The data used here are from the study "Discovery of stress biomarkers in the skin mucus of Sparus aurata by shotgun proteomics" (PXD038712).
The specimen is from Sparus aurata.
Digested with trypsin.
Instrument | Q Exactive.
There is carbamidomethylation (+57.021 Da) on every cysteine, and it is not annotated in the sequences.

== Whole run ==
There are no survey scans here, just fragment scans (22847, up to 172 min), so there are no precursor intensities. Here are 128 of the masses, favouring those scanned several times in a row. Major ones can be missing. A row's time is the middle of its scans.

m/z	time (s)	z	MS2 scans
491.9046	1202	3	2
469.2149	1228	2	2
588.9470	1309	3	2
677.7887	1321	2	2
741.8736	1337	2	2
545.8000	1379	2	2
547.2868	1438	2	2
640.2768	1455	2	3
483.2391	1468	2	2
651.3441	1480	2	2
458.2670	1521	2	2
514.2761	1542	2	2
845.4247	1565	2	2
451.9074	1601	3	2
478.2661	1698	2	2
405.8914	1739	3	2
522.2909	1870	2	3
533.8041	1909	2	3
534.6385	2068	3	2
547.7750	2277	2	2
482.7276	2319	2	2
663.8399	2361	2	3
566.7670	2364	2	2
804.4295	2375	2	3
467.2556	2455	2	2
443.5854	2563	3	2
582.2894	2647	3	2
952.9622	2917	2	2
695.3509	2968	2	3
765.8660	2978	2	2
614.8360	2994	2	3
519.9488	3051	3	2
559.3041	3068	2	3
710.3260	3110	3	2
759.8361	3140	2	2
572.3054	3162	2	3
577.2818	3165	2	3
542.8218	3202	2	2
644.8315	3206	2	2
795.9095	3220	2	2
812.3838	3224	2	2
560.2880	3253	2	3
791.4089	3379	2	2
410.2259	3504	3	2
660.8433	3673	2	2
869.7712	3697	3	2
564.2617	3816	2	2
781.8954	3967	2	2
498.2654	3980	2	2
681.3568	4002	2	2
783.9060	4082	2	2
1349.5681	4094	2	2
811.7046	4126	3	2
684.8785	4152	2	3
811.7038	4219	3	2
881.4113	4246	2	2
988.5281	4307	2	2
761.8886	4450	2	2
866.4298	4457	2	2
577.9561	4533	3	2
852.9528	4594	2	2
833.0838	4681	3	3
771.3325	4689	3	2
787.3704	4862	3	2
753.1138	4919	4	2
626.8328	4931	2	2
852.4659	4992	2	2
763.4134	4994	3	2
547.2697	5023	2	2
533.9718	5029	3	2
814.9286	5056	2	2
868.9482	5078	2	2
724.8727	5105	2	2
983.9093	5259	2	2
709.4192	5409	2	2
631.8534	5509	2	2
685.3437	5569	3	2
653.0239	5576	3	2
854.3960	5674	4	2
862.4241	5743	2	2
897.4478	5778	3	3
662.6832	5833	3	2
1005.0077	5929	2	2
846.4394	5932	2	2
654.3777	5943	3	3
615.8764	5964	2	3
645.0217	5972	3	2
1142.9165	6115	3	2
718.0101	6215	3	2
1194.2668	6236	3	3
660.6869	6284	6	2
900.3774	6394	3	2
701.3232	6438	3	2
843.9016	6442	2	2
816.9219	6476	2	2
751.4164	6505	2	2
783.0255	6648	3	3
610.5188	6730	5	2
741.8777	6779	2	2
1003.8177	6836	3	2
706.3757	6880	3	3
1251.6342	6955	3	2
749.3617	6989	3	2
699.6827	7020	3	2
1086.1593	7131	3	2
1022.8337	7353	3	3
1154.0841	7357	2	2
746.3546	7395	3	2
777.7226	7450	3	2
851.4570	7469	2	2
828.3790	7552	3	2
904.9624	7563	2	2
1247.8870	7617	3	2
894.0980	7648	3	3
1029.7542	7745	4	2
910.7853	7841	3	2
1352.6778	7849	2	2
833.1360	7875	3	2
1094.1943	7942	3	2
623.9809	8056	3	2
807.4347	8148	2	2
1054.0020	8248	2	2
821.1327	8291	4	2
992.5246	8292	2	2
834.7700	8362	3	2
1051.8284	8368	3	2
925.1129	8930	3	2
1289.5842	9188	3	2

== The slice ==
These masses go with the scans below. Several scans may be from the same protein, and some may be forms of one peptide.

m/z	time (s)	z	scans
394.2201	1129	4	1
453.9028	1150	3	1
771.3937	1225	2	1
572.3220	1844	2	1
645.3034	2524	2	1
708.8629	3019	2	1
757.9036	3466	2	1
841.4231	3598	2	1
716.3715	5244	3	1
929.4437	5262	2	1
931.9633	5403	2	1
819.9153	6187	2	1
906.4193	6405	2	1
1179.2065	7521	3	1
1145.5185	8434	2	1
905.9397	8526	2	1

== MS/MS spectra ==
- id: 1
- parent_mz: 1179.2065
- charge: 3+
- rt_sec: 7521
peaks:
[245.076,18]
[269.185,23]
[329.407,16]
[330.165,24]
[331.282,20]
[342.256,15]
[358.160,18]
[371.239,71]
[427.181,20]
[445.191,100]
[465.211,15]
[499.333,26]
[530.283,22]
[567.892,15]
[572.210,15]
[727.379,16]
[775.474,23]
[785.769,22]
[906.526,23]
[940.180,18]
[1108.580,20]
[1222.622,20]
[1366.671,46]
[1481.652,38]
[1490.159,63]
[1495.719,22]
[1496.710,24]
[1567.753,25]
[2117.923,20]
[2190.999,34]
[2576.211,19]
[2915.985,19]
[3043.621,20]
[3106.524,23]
Proposed peptide: SLEDIPEWNFDGSSTYQAEGSNSDMYLKPVR (confidence 90%)
Source protein: Glutamine synthetase (LOC115592361, A0A671YVC0)
Labelled peaks: 445.191 = b4+ | 371.239 = y3+ | 1366.671 = y12+ | 499.333 = y4+ | 1496.710 = y13+ isotope | 330.165 = b3+ | 906.526 = y7+ | 775.474 = y6+ | 1495.719 = y13+ | 1108.580 = y9+ | 1222.622 = y10+ | 427.181 = b4-H2O+ | 245.076 = ED internal | 358.160 = LED internal

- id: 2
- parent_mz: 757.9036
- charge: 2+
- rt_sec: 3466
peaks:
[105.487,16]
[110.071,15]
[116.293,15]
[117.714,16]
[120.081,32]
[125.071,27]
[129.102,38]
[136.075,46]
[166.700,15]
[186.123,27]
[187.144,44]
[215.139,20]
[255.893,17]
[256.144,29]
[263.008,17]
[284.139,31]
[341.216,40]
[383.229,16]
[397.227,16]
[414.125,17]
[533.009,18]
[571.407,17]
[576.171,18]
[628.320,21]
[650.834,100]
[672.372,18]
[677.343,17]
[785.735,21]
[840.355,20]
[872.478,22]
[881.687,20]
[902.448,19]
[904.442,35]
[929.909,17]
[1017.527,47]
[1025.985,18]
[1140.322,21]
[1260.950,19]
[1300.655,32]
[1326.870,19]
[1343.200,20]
Proposed peptide: TIPWLENRTQEK (confidence 90%)
Source protein: Actinin alpha 4 (ACTN4, A0A671WKF9)
Labelled peaks: 650.834 = y10++ | 1017.527 = y8+ | 187.144 = a2+ | 129.102 = y1-H2O+ | 904.442 = y7+ | 1300.655 = y10+ | 215.139 = b2+

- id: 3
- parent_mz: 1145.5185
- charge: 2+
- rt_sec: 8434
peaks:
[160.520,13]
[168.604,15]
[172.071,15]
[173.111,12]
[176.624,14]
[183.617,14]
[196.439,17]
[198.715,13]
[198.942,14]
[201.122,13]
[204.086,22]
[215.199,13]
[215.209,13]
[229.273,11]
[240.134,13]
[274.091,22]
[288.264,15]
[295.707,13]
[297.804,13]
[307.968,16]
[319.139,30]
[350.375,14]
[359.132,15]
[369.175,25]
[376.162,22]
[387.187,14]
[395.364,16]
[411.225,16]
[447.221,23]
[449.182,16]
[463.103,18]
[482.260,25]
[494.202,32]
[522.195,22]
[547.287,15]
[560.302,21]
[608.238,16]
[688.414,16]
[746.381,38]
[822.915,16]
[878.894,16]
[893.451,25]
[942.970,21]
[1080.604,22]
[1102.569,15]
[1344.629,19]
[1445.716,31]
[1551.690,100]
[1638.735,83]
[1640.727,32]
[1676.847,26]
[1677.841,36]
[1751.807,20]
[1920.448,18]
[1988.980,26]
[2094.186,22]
Proposed peptide: NGFGYLSPDDTTEFWLGNEK (confidence 99%)
Source protein: Fibrinogen gamma chain (FGG, A0A671YIN0)
Labelled peaks: 1551.690 = y13+ | 1638.735 = y14+ | 746.381 = y6+ | 319.139 = b3+ | 893.451 = y7+ | 447.221 = y4+ | 376.162 = b4+ | 522.195 = b5-NH3+ | 560.302 = y5+ | 1751.807 = y15+ | 359.132 = b4-NH3+ | 172.071 = b2+

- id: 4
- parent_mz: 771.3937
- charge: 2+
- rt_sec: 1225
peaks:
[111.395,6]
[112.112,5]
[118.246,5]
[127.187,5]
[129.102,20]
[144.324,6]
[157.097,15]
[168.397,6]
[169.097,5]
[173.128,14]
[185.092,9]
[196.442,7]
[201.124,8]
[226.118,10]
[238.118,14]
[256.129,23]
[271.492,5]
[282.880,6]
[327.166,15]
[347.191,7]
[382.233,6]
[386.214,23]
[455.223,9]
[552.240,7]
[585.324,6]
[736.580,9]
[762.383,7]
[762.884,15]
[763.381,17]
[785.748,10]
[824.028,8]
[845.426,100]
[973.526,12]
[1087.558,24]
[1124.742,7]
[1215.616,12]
Proposed peptide: SPAAQNKPSFQPGGR (confidence 99%)
Source protein: PDZ and LIM domain 5b (PDLIM5, A0A671XU18)
Labelled peaks: 845.426 = y8+ | 1087.558 = y10+ | 256.129 = b3+ | 386.214 = y4+ | 763.381 = parent-NH3++ isotope | 762.884 = parent-NH3++ | 327.166 = b4+ | 157.097 = a2+ | 238.118 = b3-H2O+ | 1215.616 = y11+ | 973.526 = y9+ | 226.118 = QP internal | 455.223 = b5+ | 185.092 = b2+ | 552.240 = b6-NH3+ | 762.383 = parent-H2O++ | 169.097 = PA internal

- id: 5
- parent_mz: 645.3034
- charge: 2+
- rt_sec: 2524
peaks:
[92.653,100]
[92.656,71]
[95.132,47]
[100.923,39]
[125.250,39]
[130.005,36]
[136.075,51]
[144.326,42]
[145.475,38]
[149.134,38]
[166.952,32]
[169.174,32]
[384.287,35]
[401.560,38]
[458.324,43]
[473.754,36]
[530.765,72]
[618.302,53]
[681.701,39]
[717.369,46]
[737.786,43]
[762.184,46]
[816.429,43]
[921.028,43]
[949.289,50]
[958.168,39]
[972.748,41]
Proposed peptide: DNPM(+15.99)VVPVCSR (confidence 90%)
Source protein: Valine--tRNA ligase (VARS1, A0A671YKS2)
Labelled peaks: 530.765 = y9++ | 618.302 = y5+ | 717.369 = y6+ | 816.429 = y7+

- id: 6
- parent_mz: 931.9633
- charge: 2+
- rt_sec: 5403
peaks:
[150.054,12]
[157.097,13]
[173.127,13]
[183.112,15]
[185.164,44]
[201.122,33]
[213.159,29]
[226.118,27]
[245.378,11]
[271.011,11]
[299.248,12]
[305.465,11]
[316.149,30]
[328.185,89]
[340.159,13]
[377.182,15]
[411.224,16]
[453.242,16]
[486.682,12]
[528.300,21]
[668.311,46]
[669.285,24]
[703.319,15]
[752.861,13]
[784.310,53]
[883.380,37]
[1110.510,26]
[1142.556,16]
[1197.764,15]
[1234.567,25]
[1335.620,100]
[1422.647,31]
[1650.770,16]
Proposed peptide: LVDLSPQNLVDCSSTSK (confidence 99%)
Source protein: Cystein proteinase inhibitor protein salarin (CTSS, A0A671VG63)
Labelled peaks: 1335.620 = y12+ | 328.185 = b3+ | 784.310 = y7+ | 668.311 = y12++ | 185.164 = a2+ | 883.380 = y8+ | 201.122 = LS internal | 1422.647 = y13+ | 316.149 = DLS internal | 213.159 = b2+ | 226.118 = PQ internal | 1110.510 = y10+ | 669.285 = y6+ | 528.300 = b5+ | 453.242 = PQNL internal | 1650.770 = y15+ | 183.112 = LS-H2O internal | 703.319 = y13-NH3++ | 340.159 = PQN internal | 173.127 = LS-CO internal

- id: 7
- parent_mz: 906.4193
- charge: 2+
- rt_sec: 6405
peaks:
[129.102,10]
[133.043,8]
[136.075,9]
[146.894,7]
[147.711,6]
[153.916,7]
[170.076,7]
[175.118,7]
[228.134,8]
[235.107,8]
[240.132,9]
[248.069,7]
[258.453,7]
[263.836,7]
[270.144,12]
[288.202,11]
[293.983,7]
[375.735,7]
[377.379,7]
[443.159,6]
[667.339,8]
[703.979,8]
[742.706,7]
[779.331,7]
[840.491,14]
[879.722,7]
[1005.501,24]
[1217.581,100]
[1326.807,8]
Proposed peptide: FSSCLPDSQELMEIR (confidence 90%)
Source protein: Golgi-specific brefeldin A-resistance guanine nucleotide exchange factor 1 (GBF1, A0A671UFB0)
Labelled peaks: 1217.581 = y10+ | 1005.501 = y8+ | 288.202 = y2+ | 133.043 = Imm-C(cam) | 235.107 = b2+ | 175.118 = y1+ | 248.069 = SC internal

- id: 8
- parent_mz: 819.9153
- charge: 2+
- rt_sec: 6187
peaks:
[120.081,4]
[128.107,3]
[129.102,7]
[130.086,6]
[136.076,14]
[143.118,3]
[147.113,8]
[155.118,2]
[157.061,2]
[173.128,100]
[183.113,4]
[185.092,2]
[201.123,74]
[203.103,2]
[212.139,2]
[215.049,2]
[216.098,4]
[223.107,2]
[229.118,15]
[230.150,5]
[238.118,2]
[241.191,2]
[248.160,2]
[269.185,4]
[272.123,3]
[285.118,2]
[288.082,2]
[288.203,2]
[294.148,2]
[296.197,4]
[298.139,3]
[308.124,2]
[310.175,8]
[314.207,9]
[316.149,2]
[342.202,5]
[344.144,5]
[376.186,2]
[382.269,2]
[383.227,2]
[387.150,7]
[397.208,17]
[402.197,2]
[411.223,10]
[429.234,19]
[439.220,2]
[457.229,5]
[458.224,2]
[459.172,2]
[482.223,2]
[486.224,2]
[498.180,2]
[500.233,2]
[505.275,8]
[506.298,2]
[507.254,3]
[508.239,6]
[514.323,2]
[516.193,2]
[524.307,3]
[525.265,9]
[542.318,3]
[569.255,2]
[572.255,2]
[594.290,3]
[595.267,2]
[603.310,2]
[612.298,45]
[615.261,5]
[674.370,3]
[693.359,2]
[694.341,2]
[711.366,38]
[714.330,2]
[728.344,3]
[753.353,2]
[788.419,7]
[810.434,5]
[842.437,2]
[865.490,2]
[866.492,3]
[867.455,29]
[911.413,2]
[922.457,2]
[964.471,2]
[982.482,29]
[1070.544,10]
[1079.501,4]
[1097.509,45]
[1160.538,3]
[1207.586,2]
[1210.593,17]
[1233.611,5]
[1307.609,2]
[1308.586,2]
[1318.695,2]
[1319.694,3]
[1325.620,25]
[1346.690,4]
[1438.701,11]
Proposed peptide: SILDLDDGVVSQSYK (confidence 75%)
Labelled peaks: 173.128 = a2+ | 201.123 = b2+ | 1097.509 = y10+ | 612.298 = y5+ | 711.366 = y6+ | 982.482 = y9+ | 867.455 = y8+ | 1325.620 = y12+ | 429.234 = b4+ | 1210.593 = y11+ | 397.208 = y3+ | 229.118 = LD internal | 136.076 = Imm-Y | 1438.701 = y13+ | 411.223 = b4-H2O+ | 525.265 = y4+ | 314.207 = b3+ | 310.175 = y2+ | 147.113 = y1+ | 129.102 = y1-H2O+ | 387.150 = DDGV internal | 130.086 = y1-NH3+ | 508.239 = y4-NH3+ | 344.144 = DLD internal | 342.202 = ILD internal | 810.434 = y7+ | 457.229 = LDLD internal | 296.197 = b3-H2O+ | 183.113 = b2-H2O+ | 216.098 = SQ internal | 1079.501 = y10-H2O+ | 272.123 = DGV internal | 542.318 = b5+ | 594.290 = y5-H2O+ | 524.307 = b5-H2O+ | 507.254 = y4-H2O+ | 514.323 = a5+ | 288.082 = DDG internal | 459.172 = DLDD internal | 402.197 = VSQS internal | 1307.609 = y12-H2O+ | 1308.586 = y12-NH3+ | 693.359 = y6-H2O+ | 595.267 = y5-NH3+ | 964.471 = y9-H2O+ | 694.341 = y6-NH3+

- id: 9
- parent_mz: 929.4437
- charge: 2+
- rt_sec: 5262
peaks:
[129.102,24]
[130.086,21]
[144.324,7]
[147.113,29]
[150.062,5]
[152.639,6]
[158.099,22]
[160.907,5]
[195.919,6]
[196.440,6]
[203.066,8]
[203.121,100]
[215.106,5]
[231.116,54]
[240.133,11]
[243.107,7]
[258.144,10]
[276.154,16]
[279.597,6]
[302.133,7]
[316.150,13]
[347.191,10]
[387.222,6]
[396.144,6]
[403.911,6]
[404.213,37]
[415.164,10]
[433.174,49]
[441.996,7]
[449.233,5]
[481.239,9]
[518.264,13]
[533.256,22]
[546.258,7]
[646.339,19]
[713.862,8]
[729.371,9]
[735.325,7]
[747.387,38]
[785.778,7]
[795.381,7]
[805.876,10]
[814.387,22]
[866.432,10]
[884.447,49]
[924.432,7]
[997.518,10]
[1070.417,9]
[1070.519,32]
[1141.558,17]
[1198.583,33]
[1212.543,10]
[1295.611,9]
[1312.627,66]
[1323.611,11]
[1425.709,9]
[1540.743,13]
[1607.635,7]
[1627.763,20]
Proposed peptide: MVSDINGAWHTLEGAEK (confidence 99%)
Source protein: Actinin alpha 4 (ACTN4, A0A671WKF9)
Labelled peaks: 203.121 = a2+ | 1312.627 = y12+ | 231.116 = b2+ | 884.447 = y8+ | 433.174 = b4+ | 747.387 = y7+ | 404.213 = y4+ | 1198.583 = y11+ | 1070.519 = y9+ | 147.113 = y1+ | 129.102 = y1-H2O+ | 533.256 = y5+ | 814.387 = y15++ | 130.086 = y1-NH3+ | 1627.763 = y15+ | 646.339 = y6+ | 1141.558 = y10+ | 276.154 = y2+ | 518.264 = a5+ | 1540.743 = y14+ | 316.150 = SDI internal | 415.164 = b4-H2O+ | 258.144 = y2-H2O+ | 866.432 = y8-H2O+ | 1212.543 = b11+ | 347.191 = y3+ | 805.876 = y15-NH3++ | 481.239 = HTLE internal | 1425.709 = y13+ | 729.371 = y7-H2O+ | 203.066 = SD internal | 546.258 = b5+ | 302.133 = VSD internal | 243.107 = NGA internal

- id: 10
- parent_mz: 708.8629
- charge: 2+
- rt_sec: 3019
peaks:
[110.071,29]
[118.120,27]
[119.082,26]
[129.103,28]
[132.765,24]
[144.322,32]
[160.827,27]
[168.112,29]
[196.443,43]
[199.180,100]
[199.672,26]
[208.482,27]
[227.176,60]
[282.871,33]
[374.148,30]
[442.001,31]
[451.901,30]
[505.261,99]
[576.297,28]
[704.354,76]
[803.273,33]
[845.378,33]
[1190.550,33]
Proposed peptide: LLEEDIQAPSSSK (confidence 90%)
Source protein: RNA polymerase II-associated factor 1 homolog (PAF1, A0A671UMJ8)
Labelled peaks: 199.180 = a2+ | 505.261 = y5+ | 704.354 = y7+ | 227.176 = b2+ | 1190.550 = y11+ | 129.103 = y1-H2O+ | 576.297 = y6+

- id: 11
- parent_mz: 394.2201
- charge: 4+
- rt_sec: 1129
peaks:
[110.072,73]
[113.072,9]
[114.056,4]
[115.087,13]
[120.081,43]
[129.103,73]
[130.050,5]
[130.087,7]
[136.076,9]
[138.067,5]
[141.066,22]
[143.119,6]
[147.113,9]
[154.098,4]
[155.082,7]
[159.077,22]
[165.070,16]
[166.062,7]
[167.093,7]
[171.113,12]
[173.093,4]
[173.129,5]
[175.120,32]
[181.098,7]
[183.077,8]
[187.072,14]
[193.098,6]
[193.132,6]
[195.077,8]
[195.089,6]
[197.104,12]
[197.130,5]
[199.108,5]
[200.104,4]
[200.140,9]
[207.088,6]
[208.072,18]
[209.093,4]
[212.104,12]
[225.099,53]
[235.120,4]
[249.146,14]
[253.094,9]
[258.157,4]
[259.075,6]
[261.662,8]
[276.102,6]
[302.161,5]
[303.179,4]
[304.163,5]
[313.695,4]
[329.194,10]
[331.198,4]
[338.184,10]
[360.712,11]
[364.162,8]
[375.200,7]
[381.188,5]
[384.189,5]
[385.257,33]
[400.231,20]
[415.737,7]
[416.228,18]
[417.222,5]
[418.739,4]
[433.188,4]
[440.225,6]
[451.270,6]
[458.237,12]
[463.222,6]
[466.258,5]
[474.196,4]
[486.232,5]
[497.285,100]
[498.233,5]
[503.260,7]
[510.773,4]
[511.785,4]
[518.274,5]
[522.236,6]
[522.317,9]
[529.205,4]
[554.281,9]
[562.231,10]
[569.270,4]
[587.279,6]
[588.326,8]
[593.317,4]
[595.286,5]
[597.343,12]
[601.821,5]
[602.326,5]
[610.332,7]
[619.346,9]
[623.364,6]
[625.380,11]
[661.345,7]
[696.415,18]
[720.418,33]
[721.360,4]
Proposed peptide: LSHPTAN(+0.98)RAKPPQR (confidence 80%) or LSHPTANRAKPPQR selected as M+1 (confidence 5%)
Either deamidation, or the instrument picked a heavier isotope.
Source protein: SH3 domain containing 21 (sh3d21, A0A671XET6)
Labelled peaks for the first candidate: 497.285 = y4+ | 110.072 = Imm-H | 175.120 = y1+ | 400.231 = y3+ | 696.415 = y6+ | 249.146 = y4++ | 625.380 = y5+ | 338.184 = b3+ | 610.332 = y11-NH3++ | 451.270 = KPPQ internal | 304.163 = b6++ | 173.129 = a2+ | 417.222 = b4-H2O+ | 518.274 = b5-H2O+ | 303.179 = y2+

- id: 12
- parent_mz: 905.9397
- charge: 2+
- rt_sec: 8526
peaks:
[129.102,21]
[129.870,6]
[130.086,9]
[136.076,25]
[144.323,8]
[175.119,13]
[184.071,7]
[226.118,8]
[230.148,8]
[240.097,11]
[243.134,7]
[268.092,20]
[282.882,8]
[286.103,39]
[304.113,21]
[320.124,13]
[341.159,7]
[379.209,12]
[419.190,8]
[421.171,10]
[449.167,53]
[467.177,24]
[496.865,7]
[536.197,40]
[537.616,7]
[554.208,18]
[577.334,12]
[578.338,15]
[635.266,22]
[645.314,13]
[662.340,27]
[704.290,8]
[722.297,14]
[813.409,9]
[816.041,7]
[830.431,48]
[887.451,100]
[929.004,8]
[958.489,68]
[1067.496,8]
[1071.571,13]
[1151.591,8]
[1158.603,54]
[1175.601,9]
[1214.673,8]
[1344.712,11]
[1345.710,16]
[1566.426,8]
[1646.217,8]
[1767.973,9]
Proposed peptide: (+42.01)-SSSYSVSLAGPAPWGFR (confidence 99%)
Source protein: PDZ and LIM domain 5b (PDLIM5, A0A671XU18)
Labelled peaks: 887.451 = y8+ | 958.489 = y9+ | 1158.603 = y11+ | 449.167 = b4-H2O+ | 830.431 = y7+ | 536.197 = b5-H2O+ | 286.103 = b3-H2O+ | 662.340 = y5+ | 136.076 = Imm-Y | 467.177 = b4+ | 635.266 = b6-H2O+ | 304.113 = b3+ | 554.208 = b5+ | 1345.710 = y13+ isotope | 722.297 = b7-H2O+ | 645.314 = y5-NH3+ | 1071.571 = y10+ | 175.119 = y1+ | 379.209 = y3+ | 1344.712 = y13+ | 813.409 = y7-NH3+ | 226.118 = AGP internal | 341.159 = PWG internal

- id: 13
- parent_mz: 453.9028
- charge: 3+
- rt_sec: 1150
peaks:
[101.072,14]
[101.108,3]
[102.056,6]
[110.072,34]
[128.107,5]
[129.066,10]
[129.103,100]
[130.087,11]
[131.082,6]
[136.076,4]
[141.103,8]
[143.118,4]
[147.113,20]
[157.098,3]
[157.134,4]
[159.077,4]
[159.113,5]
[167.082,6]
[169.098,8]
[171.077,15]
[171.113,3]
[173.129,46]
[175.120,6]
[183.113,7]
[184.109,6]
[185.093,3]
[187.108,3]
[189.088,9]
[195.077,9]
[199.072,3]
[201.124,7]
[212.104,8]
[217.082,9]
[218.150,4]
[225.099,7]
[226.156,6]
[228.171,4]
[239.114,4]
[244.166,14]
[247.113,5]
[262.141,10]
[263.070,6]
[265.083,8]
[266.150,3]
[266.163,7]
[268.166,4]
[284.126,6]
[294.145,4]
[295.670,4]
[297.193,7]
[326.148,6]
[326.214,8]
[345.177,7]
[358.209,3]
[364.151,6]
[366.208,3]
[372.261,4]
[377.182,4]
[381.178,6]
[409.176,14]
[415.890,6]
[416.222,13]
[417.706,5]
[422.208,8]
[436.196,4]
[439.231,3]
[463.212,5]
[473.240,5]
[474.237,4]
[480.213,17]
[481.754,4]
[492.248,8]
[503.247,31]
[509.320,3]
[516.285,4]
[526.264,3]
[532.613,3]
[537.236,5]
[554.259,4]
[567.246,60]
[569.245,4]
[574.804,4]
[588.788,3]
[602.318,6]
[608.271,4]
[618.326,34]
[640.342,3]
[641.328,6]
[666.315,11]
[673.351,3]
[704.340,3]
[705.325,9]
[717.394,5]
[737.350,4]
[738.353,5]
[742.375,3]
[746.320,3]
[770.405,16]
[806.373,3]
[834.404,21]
Proposed peptide: NPSVKPAVSAM(+15.99)DK (confidence 99%)
Source protein: SH3 domain containing 21 (sh3d21, A0A671XET6)
Labelled peaks: 129.103 = y1-H2O+ | 567.246 = y5+ | 503.247 = y5-CH4SO+ | 834.404 = y8+ | 147.113 = y1+ | 480.213 = y4+ | 770.405 = y8-CH4SO+ | 409.176 = y3+ | 666.315 = y6+ | 130.087 = y1-NH3+ | 262.141 = y2+ | 195.077 = b2-NH3+ | 212.104 = b2+ | 297.193 = KPA internal | 345.177 = y3-CH4SO+ | 284.126 = y5++ | 415.890 = y12+++ | 602.318 = y6-CH4SO+ | 381.178 = b4-NH3+ | 184.109 = a2+ | 473.240 = y9-NH3++ | 417.706 = y8++ | 737.350 = y7+ | 574.804 = y11++ | 481.754 = y9++ | 268.166 = PAV internal | 101.108 = Imm-K | 673.351 = y7-CH4SO+

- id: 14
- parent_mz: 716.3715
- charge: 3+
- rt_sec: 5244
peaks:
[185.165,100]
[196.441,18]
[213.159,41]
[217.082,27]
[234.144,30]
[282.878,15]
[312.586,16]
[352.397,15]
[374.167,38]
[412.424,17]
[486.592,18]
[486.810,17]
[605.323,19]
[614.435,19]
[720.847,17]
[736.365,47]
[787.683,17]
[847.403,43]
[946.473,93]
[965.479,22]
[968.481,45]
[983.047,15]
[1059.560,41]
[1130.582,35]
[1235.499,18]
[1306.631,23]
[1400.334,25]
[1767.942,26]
Proposed peptide: VISELNGKDINEVMNSGLSK (confidence 90%)
Source protein: Large ribosomal subunit protein P2 (RPLP2, A0A671YV01)
Labelled peaks: 185.165 = a2+ | 946.473 = y9-H2O+ | 736.365 = y7+ | 213.159 = b2+ | 234.144 = y2+ | 217.082 = SE internal | 1306.631 = y12+ | 605.323 = y6+

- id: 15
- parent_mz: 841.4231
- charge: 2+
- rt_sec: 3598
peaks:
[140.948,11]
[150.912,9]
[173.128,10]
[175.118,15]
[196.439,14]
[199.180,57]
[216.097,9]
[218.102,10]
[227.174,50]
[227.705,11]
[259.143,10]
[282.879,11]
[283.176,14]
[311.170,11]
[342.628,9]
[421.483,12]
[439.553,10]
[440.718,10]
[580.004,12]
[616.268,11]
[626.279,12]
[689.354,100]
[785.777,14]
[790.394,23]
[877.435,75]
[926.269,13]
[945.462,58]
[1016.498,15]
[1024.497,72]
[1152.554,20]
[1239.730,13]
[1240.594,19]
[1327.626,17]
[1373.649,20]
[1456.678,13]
Proposed peptide: LLESSQFSTPGSSSVR (confidence 90%)
Source protein: Exocyst complex component Sec8 (EXOC4, A0A671Z1S1)
Labelled peaks: 689.354 = y7+ | 877.435 = y9+ | 1024.497 = y10+ | 199.180 = a2+ | 227.174 = b2+ | 790.394 = y8+ | 1152.554 = y11+ | 175.118 = y1+ | 216.097 = SQ internal

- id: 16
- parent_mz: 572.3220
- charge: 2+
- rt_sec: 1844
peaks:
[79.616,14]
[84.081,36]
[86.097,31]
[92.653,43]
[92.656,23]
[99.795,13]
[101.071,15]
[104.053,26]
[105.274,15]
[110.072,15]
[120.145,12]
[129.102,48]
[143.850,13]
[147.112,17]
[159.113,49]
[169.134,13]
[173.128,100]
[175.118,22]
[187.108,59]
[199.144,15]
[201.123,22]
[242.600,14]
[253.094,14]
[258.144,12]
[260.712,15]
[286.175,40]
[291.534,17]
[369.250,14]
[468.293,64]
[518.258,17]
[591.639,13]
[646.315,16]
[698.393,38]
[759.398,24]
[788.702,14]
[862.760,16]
Proposed peptide: SVVVLQGGEQK (confidence 99%)
Source protein: Xaa-Pro dipeptidase (PEPD, A0A671XC45)
Labelled peaks: 187.108 = b2+ | 159.113 = a2+ | 129.102 = y1-H2O+ | 286.175 = b3+ | 84.081 = Imm-K-NH3 | 86.097 = Imm-L/I | 759.398 = y7+ | 518.258 = y5+ | 147.112 = y1+ | 646.315 = y6+ | 101.071 = Imm-Q | 258.144 = y2-NH3+

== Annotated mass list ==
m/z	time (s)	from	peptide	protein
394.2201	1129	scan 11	LSHPTAN(+0.98)RAKPPQR (uncertain)	sh3d21
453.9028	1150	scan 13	NPSVKPAVSAM(+15.99)DK	sh3d21
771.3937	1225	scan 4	SPAAQNKPSFQPGGR	PDLIM5
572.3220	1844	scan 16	SVVVLQGGEQK	PEPD
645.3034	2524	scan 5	DNPM(+15.99)VVPVCSR	VARS1
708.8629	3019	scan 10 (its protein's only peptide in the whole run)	LLEEDIQAPSSSK	PAF1 (rests on one peptide)
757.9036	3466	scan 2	TIPWLENRTQEK	ACTN4
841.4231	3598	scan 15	LLESSQFSTPGSSSVR	EXOC4
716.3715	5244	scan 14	VISELNGKDINEVMNSGLSK	RPLP2
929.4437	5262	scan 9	MVSDINGAWHTLEGAEK	ACTN4
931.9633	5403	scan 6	LVDLSPQNLVDCSSTSK	CTSS
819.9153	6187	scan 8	SILDLDDGVVSQSYK (uncertain)	-
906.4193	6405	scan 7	FSSCLPDSQELMEIR	GBF1
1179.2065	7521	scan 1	SLEDIPEWNFDGSSTYQAEGSNSDMYLKPVR	Glutamine synthetase (A0A671YVC0)
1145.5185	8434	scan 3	NGFGYLSPDDTTEFWLGNEK	FGG
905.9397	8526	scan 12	(+42.01)-SSSYSVSLAGPAPWGFR	PDLIM5

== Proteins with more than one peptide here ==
- Scans 2 and 9: 2 peptides of Actinin alpha 4 (ACTN4, A0A671WKF9). These scans cover residues 280-291 and 347-363 of its 814 residues.
- Scans 4 and 12: 2 peptides of PDZ and LIM domain 5b (PDLIM5, A0A671XU18). These scans cover residues 2-18 and 367-381 of its 628 residues.
- Scans 11 and 13: 2 peptides of SH3 domain containing 21 (sh3d21, A0A671XET6). These scans cover residues 255-267 and 346-359 of its 494 residues.